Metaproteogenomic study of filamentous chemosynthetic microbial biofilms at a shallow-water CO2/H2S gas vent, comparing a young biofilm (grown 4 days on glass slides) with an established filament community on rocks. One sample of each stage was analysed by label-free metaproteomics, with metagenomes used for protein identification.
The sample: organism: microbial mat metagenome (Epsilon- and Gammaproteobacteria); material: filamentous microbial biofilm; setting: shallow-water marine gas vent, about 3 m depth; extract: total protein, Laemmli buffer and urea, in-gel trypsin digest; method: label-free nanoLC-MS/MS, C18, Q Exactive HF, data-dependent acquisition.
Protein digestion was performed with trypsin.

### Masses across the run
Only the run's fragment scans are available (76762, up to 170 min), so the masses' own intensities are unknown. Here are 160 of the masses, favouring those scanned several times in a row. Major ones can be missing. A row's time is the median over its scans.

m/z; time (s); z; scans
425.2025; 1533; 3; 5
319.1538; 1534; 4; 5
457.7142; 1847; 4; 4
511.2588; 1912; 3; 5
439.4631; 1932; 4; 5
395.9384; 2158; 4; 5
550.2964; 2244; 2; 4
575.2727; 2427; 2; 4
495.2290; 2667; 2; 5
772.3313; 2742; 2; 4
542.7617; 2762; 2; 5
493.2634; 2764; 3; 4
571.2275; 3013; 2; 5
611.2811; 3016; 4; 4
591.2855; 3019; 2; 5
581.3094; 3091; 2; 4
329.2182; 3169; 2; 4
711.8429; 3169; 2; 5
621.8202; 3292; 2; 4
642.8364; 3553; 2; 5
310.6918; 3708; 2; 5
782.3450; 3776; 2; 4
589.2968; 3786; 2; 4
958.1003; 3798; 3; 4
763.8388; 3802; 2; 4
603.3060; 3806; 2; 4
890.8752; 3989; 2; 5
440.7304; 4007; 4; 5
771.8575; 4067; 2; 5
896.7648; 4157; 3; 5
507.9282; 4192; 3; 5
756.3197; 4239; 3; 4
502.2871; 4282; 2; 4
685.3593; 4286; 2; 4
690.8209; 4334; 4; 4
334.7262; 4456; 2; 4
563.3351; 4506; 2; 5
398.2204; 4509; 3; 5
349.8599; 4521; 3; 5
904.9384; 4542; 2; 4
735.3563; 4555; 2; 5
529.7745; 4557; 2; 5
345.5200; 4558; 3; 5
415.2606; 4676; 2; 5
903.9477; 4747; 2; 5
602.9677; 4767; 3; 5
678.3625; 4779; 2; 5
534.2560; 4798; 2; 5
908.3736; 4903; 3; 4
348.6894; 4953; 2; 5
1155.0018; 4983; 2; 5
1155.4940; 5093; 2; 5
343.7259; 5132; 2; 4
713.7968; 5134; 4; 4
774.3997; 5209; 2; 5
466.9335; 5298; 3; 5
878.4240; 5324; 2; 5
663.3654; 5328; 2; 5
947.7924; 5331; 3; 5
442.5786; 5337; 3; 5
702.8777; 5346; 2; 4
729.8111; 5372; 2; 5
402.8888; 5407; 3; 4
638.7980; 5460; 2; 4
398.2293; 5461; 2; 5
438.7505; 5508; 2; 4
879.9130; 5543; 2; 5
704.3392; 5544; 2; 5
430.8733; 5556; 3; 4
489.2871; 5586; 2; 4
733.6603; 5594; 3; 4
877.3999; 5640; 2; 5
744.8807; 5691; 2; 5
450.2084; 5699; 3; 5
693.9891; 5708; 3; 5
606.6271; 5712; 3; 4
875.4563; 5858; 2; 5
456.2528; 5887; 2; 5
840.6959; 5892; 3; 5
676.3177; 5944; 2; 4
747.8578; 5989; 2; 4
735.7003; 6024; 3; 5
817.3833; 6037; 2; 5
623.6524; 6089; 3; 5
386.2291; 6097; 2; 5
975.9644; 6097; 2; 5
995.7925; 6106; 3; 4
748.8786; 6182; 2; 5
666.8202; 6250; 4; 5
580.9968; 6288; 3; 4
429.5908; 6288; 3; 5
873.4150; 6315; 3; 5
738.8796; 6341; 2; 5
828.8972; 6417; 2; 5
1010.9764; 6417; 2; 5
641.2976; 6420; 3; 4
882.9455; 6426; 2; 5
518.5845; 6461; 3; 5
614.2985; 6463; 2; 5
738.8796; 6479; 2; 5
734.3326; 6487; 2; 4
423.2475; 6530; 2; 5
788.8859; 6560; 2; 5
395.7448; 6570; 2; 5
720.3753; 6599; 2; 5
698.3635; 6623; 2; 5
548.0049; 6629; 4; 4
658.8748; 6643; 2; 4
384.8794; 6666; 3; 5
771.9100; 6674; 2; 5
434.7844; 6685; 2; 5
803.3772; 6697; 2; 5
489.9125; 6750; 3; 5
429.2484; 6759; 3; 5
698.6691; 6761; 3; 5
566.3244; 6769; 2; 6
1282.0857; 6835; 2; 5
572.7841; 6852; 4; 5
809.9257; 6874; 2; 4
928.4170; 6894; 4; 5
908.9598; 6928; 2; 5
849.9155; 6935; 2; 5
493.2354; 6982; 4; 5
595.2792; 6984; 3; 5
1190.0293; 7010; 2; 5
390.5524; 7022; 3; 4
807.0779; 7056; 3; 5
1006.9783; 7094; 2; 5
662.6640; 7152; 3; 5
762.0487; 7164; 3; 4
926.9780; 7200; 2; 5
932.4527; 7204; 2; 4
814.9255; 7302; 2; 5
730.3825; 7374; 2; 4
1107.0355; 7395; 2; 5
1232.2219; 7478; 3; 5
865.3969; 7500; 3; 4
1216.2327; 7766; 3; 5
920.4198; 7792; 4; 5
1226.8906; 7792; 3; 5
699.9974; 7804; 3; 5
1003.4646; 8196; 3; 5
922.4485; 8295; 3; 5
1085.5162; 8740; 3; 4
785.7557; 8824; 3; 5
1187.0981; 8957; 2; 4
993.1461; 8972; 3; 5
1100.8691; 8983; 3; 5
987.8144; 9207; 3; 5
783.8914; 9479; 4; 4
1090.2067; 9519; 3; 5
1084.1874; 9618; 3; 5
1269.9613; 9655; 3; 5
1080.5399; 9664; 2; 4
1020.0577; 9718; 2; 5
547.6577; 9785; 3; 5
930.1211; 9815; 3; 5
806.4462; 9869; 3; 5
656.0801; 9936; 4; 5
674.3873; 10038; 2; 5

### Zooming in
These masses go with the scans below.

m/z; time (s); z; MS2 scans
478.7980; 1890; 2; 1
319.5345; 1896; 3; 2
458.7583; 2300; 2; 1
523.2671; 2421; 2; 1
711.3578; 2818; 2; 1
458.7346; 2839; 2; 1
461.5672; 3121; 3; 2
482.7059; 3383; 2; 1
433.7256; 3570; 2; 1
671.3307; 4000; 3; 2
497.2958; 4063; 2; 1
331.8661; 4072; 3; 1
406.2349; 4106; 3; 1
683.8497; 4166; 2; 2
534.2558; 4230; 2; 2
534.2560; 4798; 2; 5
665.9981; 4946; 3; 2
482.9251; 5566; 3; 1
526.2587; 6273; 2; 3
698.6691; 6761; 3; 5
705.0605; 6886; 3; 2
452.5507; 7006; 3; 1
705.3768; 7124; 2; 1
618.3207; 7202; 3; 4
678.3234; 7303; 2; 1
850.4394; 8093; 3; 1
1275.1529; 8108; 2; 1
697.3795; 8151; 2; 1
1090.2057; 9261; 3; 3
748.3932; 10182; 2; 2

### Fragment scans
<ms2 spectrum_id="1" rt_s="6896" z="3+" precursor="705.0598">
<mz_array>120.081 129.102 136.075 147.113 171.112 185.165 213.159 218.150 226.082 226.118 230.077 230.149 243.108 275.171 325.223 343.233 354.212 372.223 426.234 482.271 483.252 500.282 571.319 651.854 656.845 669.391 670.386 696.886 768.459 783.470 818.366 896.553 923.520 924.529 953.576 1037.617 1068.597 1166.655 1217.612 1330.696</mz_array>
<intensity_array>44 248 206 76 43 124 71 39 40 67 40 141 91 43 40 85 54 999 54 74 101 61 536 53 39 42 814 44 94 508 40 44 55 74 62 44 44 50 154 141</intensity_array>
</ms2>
Best hit: no reliable match

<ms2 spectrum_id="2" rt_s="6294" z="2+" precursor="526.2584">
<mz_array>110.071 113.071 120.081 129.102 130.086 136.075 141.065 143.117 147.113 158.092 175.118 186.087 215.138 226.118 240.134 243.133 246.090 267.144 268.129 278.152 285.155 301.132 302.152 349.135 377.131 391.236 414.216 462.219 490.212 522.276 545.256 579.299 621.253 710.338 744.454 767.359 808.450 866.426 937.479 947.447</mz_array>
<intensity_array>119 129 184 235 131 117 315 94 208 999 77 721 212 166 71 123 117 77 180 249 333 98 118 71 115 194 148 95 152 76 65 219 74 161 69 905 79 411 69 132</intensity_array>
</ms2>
Best hit: NAVGMGMLMK (near certain, 99%)
Labelled peaks:
* 129.102 = y(1)-H2O
* 130.086 = y(1)-NH3
* 147.113 = y(1)
* 158.092 = a(2)
* 186.087 = b(2)
* 246.090 = int(GMG)
* 267.144 = b(3)-H2O
* 268.129 = b(3)-NH3
* 278.152 = y(2)
* 285.155 = b(3)
* 302.152 = int(GML)
* 377.131 = int(GMGM)
* 391.236 = y(3)
* 522.276 = y(4)
* 579.299 = y(5)
* 710.338 = y(6)
* 767.359 = y(7)
* 866.426 = y(8)

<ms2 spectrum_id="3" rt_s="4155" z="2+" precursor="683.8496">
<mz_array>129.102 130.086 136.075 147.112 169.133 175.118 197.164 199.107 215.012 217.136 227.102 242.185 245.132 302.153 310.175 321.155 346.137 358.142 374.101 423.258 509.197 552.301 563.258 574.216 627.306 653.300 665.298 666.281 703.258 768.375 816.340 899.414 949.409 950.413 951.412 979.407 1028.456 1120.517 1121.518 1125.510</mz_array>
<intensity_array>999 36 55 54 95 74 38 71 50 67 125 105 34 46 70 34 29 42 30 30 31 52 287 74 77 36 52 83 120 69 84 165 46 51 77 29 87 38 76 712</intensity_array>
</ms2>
Best hit: IKPEMTDEIYK (near certain, 99%)
Labelled peaks:
* 129.102 = y(1)-H2O
* 130.086 = y(1)-NH3
* 136.075 = imm. Y
* 147.112 = y(1)
* 199.107 = int(PE-CO)
* 227.102 = int(PE)
* 242.185 = b(2)
* 310.175 = y(2)
* 358.142 = int(PEM)
* 423.258 = y(3)
* 552.301 = y(4)
* 563.258 = y(9)(2+)
* 574.216 = int(PEMTD)
* 627.306 = y(10)(2+)
* 703.258 = int(PEMTDE)
* 768.375 = y(6)
* 899.414 = y(7)
* 1028.456 = y(8)
* 1125.510 = y(9)

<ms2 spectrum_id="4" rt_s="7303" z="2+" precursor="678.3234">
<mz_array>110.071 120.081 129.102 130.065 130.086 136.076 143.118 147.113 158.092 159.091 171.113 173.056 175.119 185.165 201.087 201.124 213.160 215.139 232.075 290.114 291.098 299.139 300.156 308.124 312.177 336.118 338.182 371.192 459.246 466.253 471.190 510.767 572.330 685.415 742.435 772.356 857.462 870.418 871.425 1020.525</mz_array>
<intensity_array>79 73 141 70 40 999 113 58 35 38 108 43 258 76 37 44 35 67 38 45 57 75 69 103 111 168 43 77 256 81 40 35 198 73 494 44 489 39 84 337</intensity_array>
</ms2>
Best hit: DGYYDGLIFHR (near certain, 99%)
Labelled peaks:
* 110.071 = imm. H
* 120.081 = imm. F
* 136.076 = imm. Y
* 143.118 = int(GL-CO)
* 158.092 = y(1)-NH3
* 171.113 = int(GL)
* 173.056 = b(2)
* 175.119 = y(1)
* 308.124 = a(3)
* 312.177 = y(2)
* 336.118 = b(3)
* 459.246 = y(3)
* 510.767 = y(8)(2+)
* 572.330 = y(4)
* 685.415 = y(5)
* 742.435 = y(6)
* 857.462 = y(7)
* 1020.525 = y(8)

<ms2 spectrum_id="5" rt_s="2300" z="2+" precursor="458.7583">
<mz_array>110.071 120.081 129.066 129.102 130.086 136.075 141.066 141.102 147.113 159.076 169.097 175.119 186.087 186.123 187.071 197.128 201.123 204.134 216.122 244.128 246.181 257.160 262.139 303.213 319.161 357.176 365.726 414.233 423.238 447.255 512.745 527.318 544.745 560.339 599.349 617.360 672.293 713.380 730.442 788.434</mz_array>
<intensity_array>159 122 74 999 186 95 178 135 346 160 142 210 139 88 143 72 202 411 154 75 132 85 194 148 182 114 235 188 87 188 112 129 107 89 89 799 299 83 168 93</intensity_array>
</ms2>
Best hit: ADIGIKDGK (near certain, 99%)
Labelled peaks:
* 129.102 = y(1)-H2O
* 130.086 = y(1)-NH3
* 147.113 = y(1)
* 159.076 = a(2)
* 186.123 = y(2)-H2O
* 187.071 = b(2)
* 204.134 = y(2)
* 244.128 = int(KD)
* 319.161 = y(3)
* 357.176 = b(4)
* 365.726 = y(7)(2+)
* 414.233 = y(8)-H2O(2+)
* 423.238 = y(8)(2+)
* 447.255 = y(4)
* 560.339 = y(5)
* 599.349 = y(6)-H2O
* 617.360 = y(6)
* 713.380 = b(7)
* 730.442 = y(7)

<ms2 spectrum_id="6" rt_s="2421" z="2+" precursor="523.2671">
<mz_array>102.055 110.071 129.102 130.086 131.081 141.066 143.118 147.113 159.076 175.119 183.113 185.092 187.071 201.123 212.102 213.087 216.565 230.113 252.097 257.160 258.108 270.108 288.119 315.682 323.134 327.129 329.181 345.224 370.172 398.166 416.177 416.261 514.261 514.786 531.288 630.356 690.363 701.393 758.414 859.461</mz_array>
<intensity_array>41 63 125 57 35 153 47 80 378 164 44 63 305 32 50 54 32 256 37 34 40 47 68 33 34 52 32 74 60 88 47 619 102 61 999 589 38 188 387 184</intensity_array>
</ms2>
Best hit: GETGAVN[+0.9840]AAVR (near certain, 99%)
Labelled peaks:
* 102.055 = imm. E
* 159.076 = a(2)
* 175.119 = y(1)
* 187.071 = b(2)
* 212.102 = int(TGA-H2O)
* 230.113 = int(TGA)
* 257.160 = y(2)-NH3
* 258.108 = int(N[+0.9840]AA)
* 270.108 = b(3)-H2O
* 288.119 = b(3)
* 315.682 = y(6)(2+)
* 327.129 = b(4)-H2O
* 329.181 = int(TGAV)
* 345.224 = y(3)
* 398.166 = b(5)-H2O
* 416.177 = b(5)
* 416.261 = y(4)
* 514.261 = p-H2O(2+)
* 531.288 = y(5)
* 630.356 = y(6)
* 701.393 = y(7)
* 758.414 = y(8)
* 859.461 = y(9)

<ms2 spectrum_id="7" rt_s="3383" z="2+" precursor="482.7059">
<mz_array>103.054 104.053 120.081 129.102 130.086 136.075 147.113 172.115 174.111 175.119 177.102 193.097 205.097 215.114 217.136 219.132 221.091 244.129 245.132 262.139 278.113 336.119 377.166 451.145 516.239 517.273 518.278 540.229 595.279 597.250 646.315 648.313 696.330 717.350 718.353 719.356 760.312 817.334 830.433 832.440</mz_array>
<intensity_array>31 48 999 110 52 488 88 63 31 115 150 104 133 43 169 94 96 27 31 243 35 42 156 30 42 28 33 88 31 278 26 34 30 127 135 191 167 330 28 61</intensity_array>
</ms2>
Best hit: FGYGYDDK (near certain, 99%)
Labelled peaks:
* 120.081 = imm. F
* 129.102 = y(1)-H2O
* 130.086 = y(1)-NH3
* 136.075 = imm. Y
* 147.113 = y(1)
* 177.102 = a(2)
* 193.097 = int(GY-CO)
* 205.097 = b(2)
* 221.091 = int(GY)
* 244.129 = y(2)-H2O
* 262.139 = y(2)
* 278.113 = int(GYG)
* 336.119 = int(GYD)
* 377.166 = y(3)
* 451.145 = int(GYDD)
* 540.229 = y(4)
* 597.250 = y(5)
* 760.312 = y(6)
* 817.334 = y(7)

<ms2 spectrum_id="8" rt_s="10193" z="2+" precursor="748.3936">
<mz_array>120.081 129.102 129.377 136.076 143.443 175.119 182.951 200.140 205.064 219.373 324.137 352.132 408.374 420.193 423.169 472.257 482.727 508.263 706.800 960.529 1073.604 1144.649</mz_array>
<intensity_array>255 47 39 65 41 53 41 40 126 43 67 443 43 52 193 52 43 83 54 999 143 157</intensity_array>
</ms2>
Best hit: not identified

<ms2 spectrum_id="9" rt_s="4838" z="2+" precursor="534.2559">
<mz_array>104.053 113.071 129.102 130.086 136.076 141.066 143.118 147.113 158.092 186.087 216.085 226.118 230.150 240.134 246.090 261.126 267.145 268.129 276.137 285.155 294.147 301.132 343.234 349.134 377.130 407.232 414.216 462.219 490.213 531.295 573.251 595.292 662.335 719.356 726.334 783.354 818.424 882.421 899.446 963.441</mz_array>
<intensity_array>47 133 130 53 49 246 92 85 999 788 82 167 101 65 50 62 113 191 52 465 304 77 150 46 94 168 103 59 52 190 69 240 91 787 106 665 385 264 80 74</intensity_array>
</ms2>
Relative to scan 2, the neutral mass is about 15.99 Da heavier. Shared peaks include scan 2's b(2), b(3) and y(1). Moved by the same mass: that scan's y(2) to 294.147, y(3) to 407.232, y(5) to 595.292, y(6) to 726.334, y(7) to 783.354.
Best hit: NAVGMGMLM[+15.9949]K (near certain, 99%)
Labelled peaks:
* 104.053 = imm. M
* 129.102 = y(1)-H2O
* 130.086 = y(1)-NH3
* 147.113 = y(1)
* 158.092 = a(2)
* 186.087 = b(2)
* 230.150 = y(2)-CH4SO
* 246.090 = int(GMG)
* 261.126 = int(LM[+15.9949])
* 267.145 = b(3)-H2O
* 268.129 = b(3)-NH3
* 276.137 = y(2)-H2O
* 285.155 = b(3)
* 294.147 = y(2)
* 343.234 = y(3)-CH4SO
* 377.130 = int(GMGM)
* 407.232 = y(3)
* 531.295 = y(5)-CH4SO
* 595.292 = y(5)
* 662.335 = y(6)-CH4SO
* 719.356 = y(7)-CH4SO
* 726.334 = y(6)
* 783.354 = y(7)
* 818.424 = y(8)-CH4SO
* 882.421 = y(8)

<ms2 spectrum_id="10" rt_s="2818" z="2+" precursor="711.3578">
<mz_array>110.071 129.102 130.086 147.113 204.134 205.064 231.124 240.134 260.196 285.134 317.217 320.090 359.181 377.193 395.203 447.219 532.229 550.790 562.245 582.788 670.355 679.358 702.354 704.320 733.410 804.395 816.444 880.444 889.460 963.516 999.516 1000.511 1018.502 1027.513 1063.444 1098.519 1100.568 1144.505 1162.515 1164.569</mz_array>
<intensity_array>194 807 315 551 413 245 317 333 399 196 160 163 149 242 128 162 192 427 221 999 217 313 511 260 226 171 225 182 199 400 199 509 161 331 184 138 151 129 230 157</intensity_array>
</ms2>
Best hit: EKHFM[+15.9949]TGSEVLK (near certain, 99%)
Labelled peaks:
* 110.071 = imm. H
* 129.102 = y(1)-H2O
* 130.086 = y(1)-NH3
* 147.113 = y(1)
* 240.134 = b(2)-H2O
* 260.196 = y(2)
* 285.134 = int(HF)
* 377.193 = b(3)-H2O
* 395.203 = b(3)
* 532.229 = b(9)(2+)
* 550.790 = y(10)-CH4SO(2+)
* 582.788 = y(10)(2+)
* 679.358 = p-CH4SO(2+)
* 702.354 = p-H2O(2+)
* 733.410 = y(7)
* 816.444 = y(8)-CH4SO
* 880.444 = y(8)
* 963.516 = y(9)-CH4SO
* 1027.513 = y(9)
* 1063.444 = b(9)
* 1098.519 = b(10)-CH4SO
* 1100.568 = y(10)-CH4SO
* 1144.505 = b(10)-H2O
* 1162.515 = b(10)
* 1164.569 = y(10)

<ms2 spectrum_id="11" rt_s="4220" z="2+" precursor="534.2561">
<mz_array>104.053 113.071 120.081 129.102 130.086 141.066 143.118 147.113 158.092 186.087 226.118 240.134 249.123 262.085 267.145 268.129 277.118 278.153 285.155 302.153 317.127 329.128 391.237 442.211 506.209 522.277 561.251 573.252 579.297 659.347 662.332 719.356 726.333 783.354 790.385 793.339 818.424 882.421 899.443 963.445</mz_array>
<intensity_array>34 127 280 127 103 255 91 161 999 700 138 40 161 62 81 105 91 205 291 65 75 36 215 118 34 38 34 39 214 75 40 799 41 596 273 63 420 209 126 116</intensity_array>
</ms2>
The same precursor as scan 9, but 10 min earlier. A modification may sit on another residue here, which would move the fragments between the two sites. Shared peaks include that scan's b(2), b(3), y(1), y(6), y(7) and y(8).
Best hit: NAVGM[+15.9949]GMLMK (near certain, 99%)
Labelled peaks:
* 104.053 = imm. M
* 129.102 = y(1)-H2O
* 130.086 = y(1)-NH3
* 147.113 = y(1)
* 158.092 = a(2)
* 186.087 = b(2)
* 262.085 = int(GM[+15.9949]G)
* 267.145 = b(3)-H2O
* 268.129 = b(3)-NH3
* 278.153 = y(2)
* 285.155 = b(3)
* 302.153 = int(GML)
* 391.237 = y(3)
* 522.277 = y(4)
* 579.297 = y(5)
* 662.332 = y(6)-CH4SO
* 719.356 = y(7)-CH4SO
* 726.333 = y(6)
* 783.354 = y(7)
* 818.424 = y(8)-CH4SO
* 882.421 = y(8)

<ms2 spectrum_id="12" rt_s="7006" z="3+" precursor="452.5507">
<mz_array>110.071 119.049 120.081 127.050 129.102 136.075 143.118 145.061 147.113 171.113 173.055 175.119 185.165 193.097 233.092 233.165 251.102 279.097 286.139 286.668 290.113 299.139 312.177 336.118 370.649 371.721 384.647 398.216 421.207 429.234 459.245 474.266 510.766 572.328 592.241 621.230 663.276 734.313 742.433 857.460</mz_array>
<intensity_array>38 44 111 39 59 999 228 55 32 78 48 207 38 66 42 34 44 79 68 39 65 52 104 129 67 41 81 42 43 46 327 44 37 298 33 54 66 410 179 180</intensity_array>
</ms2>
Same neutral mass as scan 4, at another charge, but 5 min earlier. Recurring here: scan 4's b(3), y(1), y(2), y(3), y(4), y(6), y(7) and y(8)(2+).
Best hit: DGYYDGLIFHR (near certain, 99%)
Labelled peaks:
* 110.071 = imm. H
* 120.081 = imm. F
* 136.075 = imm. Y
* 143.118 = int(GL-CO)
* 145.061 = a(2)
* 171.113 = int(GL)
* 173.055 = b(2)
* 175.119 = y(1)
* 251.102 = int(YD-CO)
* 279.097 = int(YD)
* 286.139 = int(DGL)
* 286.668 = y(4)(2+)
* 312.177 = y(2)
* 336.118 = b(3)
* 371.721 = y(6)(2+)
* 398.216 = int(IFH)
* 429.234 = y(7)(2+)
* 459.245 = y(3)
* 510.766 = y(8)(2+)
* 572.328 = y(4)
* 742.433 = y(6)
* 857.460 = y(7)

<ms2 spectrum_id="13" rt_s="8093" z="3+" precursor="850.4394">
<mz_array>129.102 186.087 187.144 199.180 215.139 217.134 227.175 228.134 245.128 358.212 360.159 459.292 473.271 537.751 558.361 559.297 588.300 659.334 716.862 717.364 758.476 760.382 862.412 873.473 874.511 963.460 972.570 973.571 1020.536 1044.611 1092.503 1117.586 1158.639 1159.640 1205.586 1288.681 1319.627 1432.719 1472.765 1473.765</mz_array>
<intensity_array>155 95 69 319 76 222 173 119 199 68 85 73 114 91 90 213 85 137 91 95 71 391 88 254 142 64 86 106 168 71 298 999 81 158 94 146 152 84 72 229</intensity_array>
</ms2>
Best hit: KELSSSTETEINLPFITADATGPK (near certain, 99%)
Labelled peaks:
* 129.102 = y(1)-H2O
* 187.144 = int(IT-CO)
* 215.139 = int(IT)
* 217.134 = int(PF-CO)
* 228.134 = y(5)-H2O(2+)
* 245.128 = int(PF)
* 358.212 = int(LPF)
* 473.271 = y(5)
* 537.751 = b(10)-H2O(2+)
* 559.297 = y(11)(2+)
* 588.300 = y(6)
* 659.334 = y(7)
* 716.862 = b(13)(2+)
* 717.364 = b(13)(2+) iso1
* 760.382 = y(8)
* 862.412 = b(8)
* 873.473 = y(9)
* 963.460 = b(9)
* 1020.536 = y(10)
* 1092.503 = b(10)
* 1117.586 = y(11)
* 1205.586 = b(11)
* 1319.627 = b(12)
* 1432.719 = b(13)

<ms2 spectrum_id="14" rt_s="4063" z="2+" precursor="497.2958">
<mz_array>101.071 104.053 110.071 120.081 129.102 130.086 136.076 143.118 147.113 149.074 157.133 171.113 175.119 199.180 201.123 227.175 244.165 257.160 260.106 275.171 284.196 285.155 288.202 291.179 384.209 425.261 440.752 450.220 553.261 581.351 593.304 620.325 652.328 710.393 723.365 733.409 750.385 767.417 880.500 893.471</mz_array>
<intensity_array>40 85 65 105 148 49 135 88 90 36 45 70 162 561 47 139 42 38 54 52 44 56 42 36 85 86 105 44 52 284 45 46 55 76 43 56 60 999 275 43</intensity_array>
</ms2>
Best hit: no peptide assigned

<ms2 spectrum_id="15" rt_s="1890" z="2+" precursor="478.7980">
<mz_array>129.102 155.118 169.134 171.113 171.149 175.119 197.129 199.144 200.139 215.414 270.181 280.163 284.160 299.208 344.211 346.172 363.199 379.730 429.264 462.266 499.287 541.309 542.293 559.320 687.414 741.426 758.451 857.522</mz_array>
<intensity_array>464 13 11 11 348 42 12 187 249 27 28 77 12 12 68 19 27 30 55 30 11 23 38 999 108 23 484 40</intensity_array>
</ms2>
Best hit: VVAKPVSTR (near certain, 99%)
Labelled peaks:
* 169.134 = int(PV-CO)
* 171.113 = int(VA)
* 171.149 = a(2)
* 175.119 = y(1)
* 197.129 = int(PV)
* 199.144 = b(2)
* 200.139 = int(AK)
* 270.181 = b(3)
* 280.163 = y(5)(2+)
* 284.160 = int(PVS)
* 299.208 = int(VAK)
* 344.211 = y(6)(2+)
* 346.172 = y(3)-NH3
* 363.199 = y(3)
* 379.730 = y(7)(2+)
* 429.264 = y(8)(2+)
* 462.266 = y(4)
* 541.309 = y(5)-H2O
* 542.293 = y(5)-NH3
* 559.320 = y(5)
* 687.414 = y(6)
* 741.426 = y(7)-NH3
* 758.451 = y(7)
* 857.522 = y(8)

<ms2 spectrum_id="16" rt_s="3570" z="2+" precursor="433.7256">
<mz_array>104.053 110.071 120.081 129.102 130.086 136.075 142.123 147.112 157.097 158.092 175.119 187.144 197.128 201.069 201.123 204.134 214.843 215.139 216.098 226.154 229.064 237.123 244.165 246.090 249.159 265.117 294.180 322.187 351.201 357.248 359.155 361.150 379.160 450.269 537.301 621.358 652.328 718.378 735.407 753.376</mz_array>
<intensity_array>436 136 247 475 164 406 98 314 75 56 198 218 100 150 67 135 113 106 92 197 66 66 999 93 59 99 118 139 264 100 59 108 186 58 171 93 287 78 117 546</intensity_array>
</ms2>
Best hit: MNTYIPK (very likely, 85%)
Labelled peaks:
* 104.053 = imm. M
* 129.102 = y(1)-H2O
* 130.086 = y(1)-NH3
* 136.075 = imm. Y
* 147.112 = y(1)
* 226.154 = y(2)-H2O
* 229.064 = b(2)-NH3
* 244.165 = y(2)
* 246.090 = b(2)
* 357.248 = y(3)
* 361.150 = int(NTY-H2O)
* 379.160 = int(NTY)
* 621.358 = y(5)
* 718.378 = y(6)-NH3
* 735.407 = y(6)

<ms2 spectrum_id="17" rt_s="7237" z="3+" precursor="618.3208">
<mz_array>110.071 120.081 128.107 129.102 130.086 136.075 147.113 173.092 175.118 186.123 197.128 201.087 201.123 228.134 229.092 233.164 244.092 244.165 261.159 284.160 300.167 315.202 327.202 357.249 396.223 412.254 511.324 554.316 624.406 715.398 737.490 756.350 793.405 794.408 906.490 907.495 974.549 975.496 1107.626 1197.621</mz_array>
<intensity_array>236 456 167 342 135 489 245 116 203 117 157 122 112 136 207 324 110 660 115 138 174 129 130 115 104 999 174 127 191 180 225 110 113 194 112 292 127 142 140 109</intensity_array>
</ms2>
Best hit: unassigned

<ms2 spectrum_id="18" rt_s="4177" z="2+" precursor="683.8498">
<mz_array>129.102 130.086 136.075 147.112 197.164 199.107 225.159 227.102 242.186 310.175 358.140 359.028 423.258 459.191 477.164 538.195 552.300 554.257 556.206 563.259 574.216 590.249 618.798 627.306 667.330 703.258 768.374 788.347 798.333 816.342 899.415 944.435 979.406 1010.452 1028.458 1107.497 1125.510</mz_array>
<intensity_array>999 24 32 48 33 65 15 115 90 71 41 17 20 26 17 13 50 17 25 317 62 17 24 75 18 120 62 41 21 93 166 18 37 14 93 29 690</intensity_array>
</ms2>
The same precursor as scan 3 and at about the same time. Shared peaks include that scan's y(3), y(4), y(6), y(7), y(8), y(9), y(9)(2+) and y(10)(2+).
Best hit: IKPEMTDEIYK (near certain, 99%)
Labelled peaks:
* 129.102 = y(1)-H2O
* 130.086 = y(1)-NH3
* 136.075 = imm. Y
* 147.112 = y(1)
* 199.107 = int(PE-CO)
* 225.159 = b(2)-NH3
* 227.102 = int(PE)
* 242.186 = b(2)
* 310.175 = y(2)
* 358.140 = int(PEM)
* 423.258 = y(3)
* 459.191 = int(PEMT)
* 477.164 = int(EMTD)
* 552.300 = y(4)
* 554.257 = y(9)-H2O(2+)
* 563.259 = y(9)(2+)
* 574.216 = int(PEMTD)
* 618.798 = y(10)-NH3(2+)
* 627.306 = y(10)(2+)
* 667.330 = y(5)
* 703.258 = int(PEMTDE)
* 768.374 = y(6)
* 899.415 = y(7)
* 944.435 = b(8)
* 1010.452 = y(8)-H2O
* 1028.458 = y(8)
* 1107.497 = y(9)-H2O
* 1125.510 = y(9)

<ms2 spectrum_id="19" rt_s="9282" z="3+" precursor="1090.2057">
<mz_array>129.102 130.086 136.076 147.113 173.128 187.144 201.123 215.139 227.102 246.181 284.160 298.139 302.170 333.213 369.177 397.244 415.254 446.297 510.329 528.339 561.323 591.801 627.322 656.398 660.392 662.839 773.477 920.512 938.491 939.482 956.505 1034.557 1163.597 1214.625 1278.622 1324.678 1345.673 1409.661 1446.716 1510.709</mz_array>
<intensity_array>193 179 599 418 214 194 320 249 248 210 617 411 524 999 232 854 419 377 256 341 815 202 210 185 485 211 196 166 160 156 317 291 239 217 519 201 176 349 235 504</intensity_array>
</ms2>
Best hit: SLTILQDANPEAAVATFTM[+15.9949]DEN[+0.9840]TVIDLMVK via the M+1 peak (very likely, 85%)
Labelled peaks:
* 129.102 = y(1)-H2O
* 130.086 = y(1)-NH3
* 147.113 = y(1)
* 173.128 = a(2)
* 201.123 = b(2)
* 246.181 = y(2)
* 284.160 = b(3)-H2O
* 298.139 = int(PEA)
* 302.170 = b(3)
* 369.177 = int(PEAA)
* 397.244 = b(4)-H2O
* 415.254 = b(4)
* 510.329 = b(5)-H2O
* 528.339 = b(5)
* 656.398 = b(6)
* 938.491 = b(9)-H2O
* 939.482 = b(9)-NH3
* 956.505 = b(9)
* 1324.678 = b(13)

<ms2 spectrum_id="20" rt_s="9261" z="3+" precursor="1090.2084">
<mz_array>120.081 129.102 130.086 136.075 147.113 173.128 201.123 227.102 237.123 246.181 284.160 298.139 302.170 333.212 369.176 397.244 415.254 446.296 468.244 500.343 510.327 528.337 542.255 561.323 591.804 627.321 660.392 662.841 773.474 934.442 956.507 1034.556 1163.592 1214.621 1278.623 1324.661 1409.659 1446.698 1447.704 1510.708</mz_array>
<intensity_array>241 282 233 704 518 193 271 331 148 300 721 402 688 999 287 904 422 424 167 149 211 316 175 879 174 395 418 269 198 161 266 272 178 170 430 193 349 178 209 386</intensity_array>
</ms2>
Best hit: SLTILQDANPEAAVATFTM[+15.9949]DENTVIDLMVK via the M+2 peak (toss-up, 45%) / SLTILQDANPEAAVATFTMDEN[+0.9840]TVIDLM[+15.9949]VK via the M+1 peak (long shot, 35%) / SLTILQDANPEAAVATFTMDENTVIDLM[+15.9949]VK via the M+2 peak (long shot, 10%)
Labelled peaks, taking the likeliest candidate:
* 120.081 = imm. F
* 129.102 = y(1)-H2O
* 130.086 = y(1)-NH3
* 147.113 = y(1)
* 173.128 = a(2)
* 201.123 = b(2)
* 246.181 = y(2)
* 284.160 = b(3)-H2O
* 298.139 = int(PEA)
* 302.170 = b(3)
* 369.176 = int(PEAA)
* 397.244 = b(4)-H2O
* 415.254 = b(4)
* 468.244 = int(PEAAV)
* 500.343 = a(5)
* 510.327 = b(5)-H2O
* 528.337 = b(5)
* 956.507 = b(9)
* 1324.661 = b(13)

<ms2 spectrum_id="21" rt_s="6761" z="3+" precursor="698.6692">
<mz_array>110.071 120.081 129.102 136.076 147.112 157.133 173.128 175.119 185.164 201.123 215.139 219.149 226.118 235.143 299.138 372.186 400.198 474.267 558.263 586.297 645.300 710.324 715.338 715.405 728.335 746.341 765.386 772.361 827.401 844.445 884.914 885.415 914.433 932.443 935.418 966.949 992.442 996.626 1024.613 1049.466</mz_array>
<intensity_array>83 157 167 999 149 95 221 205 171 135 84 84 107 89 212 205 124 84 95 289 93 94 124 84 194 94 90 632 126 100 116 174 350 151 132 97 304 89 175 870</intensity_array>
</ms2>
Best hit: not identified

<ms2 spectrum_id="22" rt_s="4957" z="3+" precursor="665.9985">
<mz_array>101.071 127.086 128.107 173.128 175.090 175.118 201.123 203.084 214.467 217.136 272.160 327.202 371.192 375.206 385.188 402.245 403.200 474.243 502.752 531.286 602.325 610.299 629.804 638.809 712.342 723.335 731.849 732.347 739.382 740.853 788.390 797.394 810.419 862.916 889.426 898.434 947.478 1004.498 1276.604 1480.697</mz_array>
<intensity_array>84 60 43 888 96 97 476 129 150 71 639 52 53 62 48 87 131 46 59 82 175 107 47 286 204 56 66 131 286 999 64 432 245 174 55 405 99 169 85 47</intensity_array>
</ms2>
Best hit: TVAMIGFGSQGHAHAENLR (near certain, 99%)
Labelled peaks:
* 101.071 = imm. Q
* 173.128 = a(2)
* 175.090 = int(AM-CO)
* 175.118 = y(1)
* 201.123 = b(2)
* 203.084 = int(AM)
* 272.160 = b(3)
* 375.206 = a(4)
* 385.188 = b(4)-H2O
* 402.245 = y(3)
* 403.200 = b(4)
* 474.243 = y(8)(2+)
* 502.752 = y(9)(2+)
* 531.286 = y(4)
* 602.325 = y(5)
* 610.299 = y(11)(2+)
* 629.804 = y(12)-H2O(2+)
* 638.809 = y(12)(2+)
* 712.342 = y(13)(2+)
* 731.849 = y(14)-H2O(2+)
* 732.347 = y(14)-NH3(2+)
* 739.382 = y(6)
* 740.853 = y(14)(2+)
* 788.390 = y(15)-H2O(2+)
* 797.394 = y(15)(2+)
* 810.419 = y(7)
* 862.916 = y(16)(2+)
* 889.426 = y(17)-H2O(2+)
* 898.434 = y(17)(2+)
* 947.478 = y(8)
* 1004.498 = y(9)
* 1276.604 = y(12)
* 1480.697 = y(14)

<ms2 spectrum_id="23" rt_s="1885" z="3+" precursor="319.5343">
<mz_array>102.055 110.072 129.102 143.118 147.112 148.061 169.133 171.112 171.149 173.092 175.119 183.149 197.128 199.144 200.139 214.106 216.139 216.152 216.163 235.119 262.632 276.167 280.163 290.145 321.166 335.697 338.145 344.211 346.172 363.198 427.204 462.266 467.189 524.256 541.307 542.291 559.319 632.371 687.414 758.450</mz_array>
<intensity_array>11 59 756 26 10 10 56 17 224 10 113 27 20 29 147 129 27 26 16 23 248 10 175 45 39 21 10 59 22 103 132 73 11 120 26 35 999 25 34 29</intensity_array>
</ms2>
Same neutral mass as scan 15, in a different charge state and at about the same time. The peaks in common include scan 15's y(1), y(3), y(4), y(5), y(5)(2+), y(6), y(6)(2+) and y(7).
Best hit: VVAKPVSTR (near certain, 99%)
Labelled peaks:
* 143.118 = int(VA-CO)
* 169.133 = int(PV-CO)
* 171.112 = int(VA)
* 171.149 = a(2)
* 175.119 = y(1)
* 197.128 = int(PV)
* 199.144 = b(2)
* 200.139 = int(AK)
* 276.167 = y(2)
* 280.163 = y(5)(2+)
* 335.697 = y(6)-NH3(2+)
* 344.211 = y(6)(2+)
* 346.172 = y(3)-NH3
* 363.198 = y(3)
* 462.266 = y(4)
* 541.307 = y(5)-H2O
* 542.291 = y(5)-NH3
* 559.319 = y(5)
* 687.414 = y(6)
* 758.450 = y(7)

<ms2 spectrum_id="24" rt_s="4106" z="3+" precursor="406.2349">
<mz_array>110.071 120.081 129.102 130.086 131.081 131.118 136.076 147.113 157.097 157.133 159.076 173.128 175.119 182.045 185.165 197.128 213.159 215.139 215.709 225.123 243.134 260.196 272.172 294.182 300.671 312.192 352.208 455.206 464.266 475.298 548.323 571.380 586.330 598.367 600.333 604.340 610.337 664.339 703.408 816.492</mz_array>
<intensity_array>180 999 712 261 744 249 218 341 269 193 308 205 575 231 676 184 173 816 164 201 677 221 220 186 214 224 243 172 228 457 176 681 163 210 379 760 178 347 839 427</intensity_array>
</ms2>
Best hit: SALEIVETAKR (near certain, 99%)
Labelled peaks:
* 131.081 = a(2)
* 159.076 = b(2)
* 175.119 = y(1)
* 352.208 = y(6)(2+)
* 464.266 = y(8)-H2O(2+)
* 475.298 = y(4)
* 586.330 = y(5)-H2O
* 604.340 = y(5)
* 703.408 = y(6)
* 816.492 = y(7)

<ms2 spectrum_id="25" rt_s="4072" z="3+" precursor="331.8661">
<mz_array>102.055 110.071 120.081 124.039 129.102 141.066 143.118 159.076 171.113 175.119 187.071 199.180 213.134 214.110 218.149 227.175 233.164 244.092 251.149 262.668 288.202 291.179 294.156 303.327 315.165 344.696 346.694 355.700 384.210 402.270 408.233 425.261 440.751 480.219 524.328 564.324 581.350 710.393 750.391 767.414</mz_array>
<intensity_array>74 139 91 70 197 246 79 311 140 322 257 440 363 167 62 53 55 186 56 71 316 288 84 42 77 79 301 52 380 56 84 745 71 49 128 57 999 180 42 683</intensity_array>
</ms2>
Best hit: unidentified

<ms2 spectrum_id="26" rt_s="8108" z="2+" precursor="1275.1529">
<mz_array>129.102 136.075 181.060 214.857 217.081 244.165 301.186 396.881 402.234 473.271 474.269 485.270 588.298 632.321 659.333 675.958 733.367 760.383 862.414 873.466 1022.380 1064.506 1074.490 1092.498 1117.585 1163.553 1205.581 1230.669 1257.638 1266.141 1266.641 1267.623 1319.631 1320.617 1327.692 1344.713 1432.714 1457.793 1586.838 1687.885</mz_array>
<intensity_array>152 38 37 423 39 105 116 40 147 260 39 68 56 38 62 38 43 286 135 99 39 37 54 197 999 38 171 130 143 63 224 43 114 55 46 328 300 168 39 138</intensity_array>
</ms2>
The same neutral mass as scan 13, at another charge and at about the same time. Recurring here: that scan's b(12), b(13), y(5), y(6), y(7), y(8), y(9) and y(11).
Best hit: KELSSSTETEINLPFITADATGPK (near certain, 99%)
Labelled peaks:
* 129.102 = y(1)-H2O
* 244.165 = y(2)
* 301.186 = y(3)
* 402.234 = y(4)
* 473.271 = y(5)
* 588.298 = y(6)
* 632.321 = b(6)
* 659.333 = y(7)
* 733.367 = b(7)
* 760.383 = y(8)
* 862.414 = b(8)
* 873.466 = y(9)
* 1064.506 = a(10)
* 1074.490 = b(10)-H2O
* 1092.498 = b(10)
* 1117.585 = y(11)
* 1205.581 = b(11)
* 1230.669 = y(12)
* 1266.141 = p-H2O(2+)
* 1266.641 = p-NH3(2+)
* 1319.631 = b(12)
* 1327.692 = y(13)-NH3
* 1344.713 = y(13)
* 1432.714 = b(13)
* 1457.793 = y(14)
* 1586.838 = y(15)
* 1687.885 = y(16)

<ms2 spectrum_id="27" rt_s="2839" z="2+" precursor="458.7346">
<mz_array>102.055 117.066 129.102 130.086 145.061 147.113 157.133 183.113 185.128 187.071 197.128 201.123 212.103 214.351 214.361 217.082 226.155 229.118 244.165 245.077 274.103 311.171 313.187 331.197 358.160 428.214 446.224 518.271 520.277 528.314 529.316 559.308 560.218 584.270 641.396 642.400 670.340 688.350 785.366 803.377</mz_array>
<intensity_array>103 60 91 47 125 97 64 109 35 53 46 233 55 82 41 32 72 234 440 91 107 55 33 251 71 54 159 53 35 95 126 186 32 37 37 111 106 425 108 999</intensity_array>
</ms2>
Best hit: IDELDSPK (near certain, 99%)
Labelled peaks:
* 102.055 = imm. E
* 129.102 = y(1)-H2O
* 130.086 = y(1)-NH3
* 147.113 = y(1)
* 201.123 = a(2)
* 217.082 = int(DE-CO)
* 226.155 = y(2)-H2O
* 229.118 = b(2)
* 244.165 = y(2)
* 245.077 = int(DE)
* 313.187 = y(3)-H2O
* 331.197 = y(3)
* 358.160 = b(3)
* 428.214 = y(4)-H2O
* 446.224 = y(4)
* 559.308 = y(5)
* 670.340 = y(6)-H2O
* 688.350 = y(6)
* 785.366 = y(7)-H2O
* 803.377 = y(7)

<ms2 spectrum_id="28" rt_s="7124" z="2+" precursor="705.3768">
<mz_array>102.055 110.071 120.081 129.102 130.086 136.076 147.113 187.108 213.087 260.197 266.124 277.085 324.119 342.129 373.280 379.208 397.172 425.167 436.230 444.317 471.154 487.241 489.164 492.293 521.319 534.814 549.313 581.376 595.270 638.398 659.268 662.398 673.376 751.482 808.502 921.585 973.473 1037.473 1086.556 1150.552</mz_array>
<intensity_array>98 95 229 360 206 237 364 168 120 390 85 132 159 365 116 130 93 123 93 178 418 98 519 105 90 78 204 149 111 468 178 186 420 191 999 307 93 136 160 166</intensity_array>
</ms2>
Best hit: [-17.0265]-QTEM[+15.9949]LGLGHAILK (near certain, 99%)
Labelled peaks:
* 102.055 = imm. E
* 110.071 = imm. H
* 129.102 = y(1)-H2O
* 130.086 = y(1)-NH3
* 147.113 = y(1)
* 213.087 = b(2)
* 260.197 = y(2)
* 266.124 = int(GHA)
* 277.085 = int(EM[+15.9949])
* 324.119 = b(3)-H2O
* 342.129 = b(3)
* 373.280 = y(3)
* 379.208 = int(LGHA)
* 425.167 = b(4)-CH4SO
* 444.317 = y(4)
* 471.154 = b(4)-H2O
* 489.164 = b(4)
* 534.814 = y(10)(2+)
* 581.376 = y(5)
* 595.270 = b(6)-CH4SO
* 638.398 = y(6)
* 659.268 = b(6)
* 673.376 = p-CH4SO(2+)
* 751.482 = y(7)
* 808.502 = y(8)
* 921.585 = y(9)
* 973.473 = b(10)-CH4SO
* 1037.473 = b(10)
* 1086.556 = b(11)-CH4SO
* 1150.552 = b(11)

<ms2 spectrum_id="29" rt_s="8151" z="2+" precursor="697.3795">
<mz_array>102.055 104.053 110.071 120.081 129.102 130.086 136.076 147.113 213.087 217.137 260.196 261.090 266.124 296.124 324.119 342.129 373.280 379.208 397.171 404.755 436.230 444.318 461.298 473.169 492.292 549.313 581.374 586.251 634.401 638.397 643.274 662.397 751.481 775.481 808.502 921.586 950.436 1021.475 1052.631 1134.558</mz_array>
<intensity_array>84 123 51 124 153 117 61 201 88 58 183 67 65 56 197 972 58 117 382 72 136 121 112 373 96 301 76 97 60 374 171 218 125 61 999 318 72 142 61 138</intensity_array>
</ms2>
Relative to scan 28, the neutral mass is about 15.99 Da lighter. The peaks in common include that scan's y(2), y(3), y(4), y(5), y(6), y(7), y(8) and y(9). Moved by the same mass: scan 28's b(4) to 473.169, b(6) to 643.274, b(10) to 1021.475, b(11) to 1134.558.
Best hit: [-17.0265]-QTEMLGLGHAILK (near certain, 99%)
Labelled peaks:
* 102.055 = imm. E
* 104.053 = imm. M
* 110.071 = imm. H
* 129.102 = y(1)-H2O
* 130.086 = y(1)-NH3
* 147.113 = y(1)
* 213.087 = b(2)
* 260.196 = y(2)
* 261.090 = int(EM)
* 266.124 = int(GHA)
* 324.119 = b(3)-H2O
* 342.129 = b(3)
* 373.280 = y(3)
* 379.208 = int(LGHA)
* 404.755 = y(8)(2+)
* 444.318 = y(4)
* 461.298 = y(9)(2+)
* 473.169 = b(4)
* 581.374 = y(5)
* 586.251 = b(5)
* 638.397 = y(6)
* 643.274 = b(6)
* 751.481 = y(7)
* 808.502 = y(8)
* 921.586 = y(9)
* 950.436 = b(9)
* 1021.475 = b(10)
* 1052.631 = y(10)
* 1134.558 = b(11)

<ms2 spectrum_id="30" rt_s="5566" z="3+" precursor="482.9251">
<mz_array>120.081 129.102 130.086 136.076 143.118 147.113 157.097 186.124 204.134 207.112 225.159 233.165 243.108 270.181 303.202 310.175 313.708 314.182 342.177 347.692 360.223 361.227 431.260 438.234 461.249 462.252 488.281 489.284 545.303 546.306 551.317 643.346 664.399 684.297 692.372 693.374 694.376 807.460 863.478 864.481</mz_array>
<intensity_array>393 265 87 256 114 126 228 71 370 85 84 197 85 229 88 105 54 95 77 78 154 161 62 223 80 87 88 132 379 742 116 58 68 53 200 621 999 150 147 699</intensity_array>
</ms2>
Best hit: YNKDYVLIGAYK (very likely, 90%)
Labelled peaks:
* 129.102 = y(1)-H2O
* 130.086 = y(1)-NH3
* 136.076 = imm. Y
* 147.113 = y(1)
* 310.175 = y(2)
* 438.234 = y(4)
* 551.317 = y(5)
* 664.399 = y(6)
* 684.297 = b(5)

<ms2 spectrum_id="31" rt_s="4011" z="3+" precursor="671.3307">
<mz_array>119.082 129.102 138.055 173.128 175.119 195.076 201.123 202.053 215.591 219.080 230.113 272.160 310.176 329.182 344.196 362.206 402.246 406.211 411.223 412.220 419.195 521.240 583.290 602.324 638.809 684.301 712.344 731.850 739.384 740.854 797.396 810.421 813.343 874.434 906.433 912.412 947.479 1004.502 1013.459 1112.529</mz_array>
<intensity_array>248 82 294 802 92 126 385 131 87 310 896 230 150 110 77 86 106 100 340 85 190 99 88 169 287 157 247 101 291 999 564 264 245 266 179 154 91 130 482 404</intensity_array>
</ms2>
Against scan 22, this peptide measures about 16.00 Da heavier. Shared peaks include scan 22's y(6), y(7), y(8), y(9), y(12)(2+), y(13)(2+), y(14)(2+) and y(15)(2+). Shifted by that mass, divided by the ion's charge: scan 22's b(4) to 419.195, y(17)(2+) to 906.433.
Best hit: TVAM[+15.9949]IGFGSQGHAHAENLR (near certain, 99%)
Labelled peaks:
* 173.128 = a(2)
* 175.119 = y(1)
* 201.123 = b(2)
* 219.080 = int(AM[+15.9949])
* 272.160 = b(3)
* 402.246 = y(3)
* 419.195 = b(4)
* 602.324 = y(5)
* 638.809 = y(12)(2+)
* 712.344 = y(13)(2+)
* 731.850 = y(14)-H2O(2+)
* 739.384 = y(6)
* 740.854 = y(14)(2+)
* 797.396 = y(15)(2+)
* 810.421 = y(7)
* 874.434 = y(17)-CH4SO(2+)
* 906.433 = y(17)(2+)
* 947.479 = y(8)
* 1004.502 = y(9)

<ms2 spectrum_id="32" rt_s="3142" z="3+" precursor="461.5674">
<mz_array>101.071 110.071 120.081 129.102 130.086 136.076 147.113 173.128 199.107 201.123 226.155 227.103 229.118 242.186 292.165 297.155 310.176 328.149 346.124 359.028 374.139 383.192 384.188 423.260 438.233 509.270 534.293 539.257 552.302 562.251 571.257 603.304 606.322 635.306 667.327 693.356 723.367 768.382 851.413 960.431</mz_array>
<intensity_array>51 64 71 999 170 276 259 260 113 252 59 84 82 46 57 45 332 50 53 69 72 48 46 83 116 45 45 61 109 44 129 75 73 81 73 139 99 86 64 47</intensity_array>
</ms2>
Relative to scan 18, the neutral mass is about 16.00 Da heavier. The peaks in common include that scan's b(2), y(1), y(2), y(3), y(4), y(5) and y(6). Moved by the same mass, divided by the ion's charge: scan 18's b(8) to 960.431, y(9)(2+) to 571.257, y(10)(2+) to 635.306.
Best hit: IKPEM[+15.9949]TDEIYK (near certain, 99%)
Labelled peaks:
* 129.102 = y(1)-H2O
* 130.086 = y(1)-NH3
* 136.076 = imm. Y
* 147.113 = y(1)
* 242.186 = b(2)
* 292.165 = y(2)-H2O
* 310.176 = y(2)
* 346.124 = int(TDE)
* 374.139 = int(PEM[+15.9949])
* 423.260 = y(3)
* 534.293 = y(4)-H2O
* 539.257 = y(9)-CH4SO(2+)
* 552.302 = y(4)
* 562.251 = y(9)-H2O(2+)
* 571.257 = y(9)(2+)
* 603.304 = y(10)-CH4SO(2+)
* 635.306 = y(10)(2+)
* 667.327 = y(5)
* 768.382 = y(6)
* 851.413 = y(7)-CH4SO
* 960.431 = b(8)

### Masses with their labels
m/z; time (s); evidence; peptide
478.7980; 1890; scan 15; VVAKPVSTR
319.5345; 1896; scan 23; VVAKPVSTR
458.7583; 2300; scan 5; ADIGIKDGK
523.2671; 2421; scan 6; GETGAVN[+0.9840]AAVR
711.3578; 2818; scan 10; EKHFM[+15.9949]TGSEVLK
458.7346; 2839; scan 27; IDELDSPK
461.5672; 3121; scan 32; IKPEM[+15.9949]TDEIYK
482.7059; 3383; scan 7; FGYGYDDK
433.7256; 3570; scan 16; MNTYIPK
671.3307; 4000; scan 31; TVAM[+15.9949]IGFGSQGHAHAENLR
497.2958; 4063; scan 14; unassigned
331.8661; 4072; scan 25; unassigned
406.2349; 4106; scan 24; SALEIVETAKR
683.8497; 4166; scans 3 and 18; IKPEMTDEIYK
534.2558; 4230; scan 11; NAVGM[+15.9949]GMLMK
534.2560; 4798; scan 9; NAVGMGMLM[+15.9949]K
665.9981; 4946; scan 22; TVAMIGFGSQGHAHAENLR
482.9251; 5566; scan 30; YNKDYVLIGAYK
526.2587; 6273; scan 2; NAVGMGMLMK
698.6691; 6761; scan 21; unassigned
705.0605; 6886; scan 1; unassigned
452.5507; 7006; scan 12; DGYYDGLIFHR
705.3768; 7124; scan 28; [-17.0265]-QTEM[+15.9949]LGLGHAILK
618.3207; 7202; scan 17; unassigned
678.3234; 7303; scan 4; DGYYDGLIFHR
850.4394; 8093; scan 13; KELSSSTETEINLPFITADATGPK
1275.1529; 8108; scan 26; KELSSSTETEINLPFITADATGPK
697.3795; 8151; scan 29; [-17.0265]-QTEMLGLGHAILK
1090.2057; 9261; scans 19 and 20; SLTILQDANPEAAVATFTM[+15.9949]DEN[+0.9840]TVIDLMVK via the M+1 peak
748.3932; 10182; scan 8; unassigned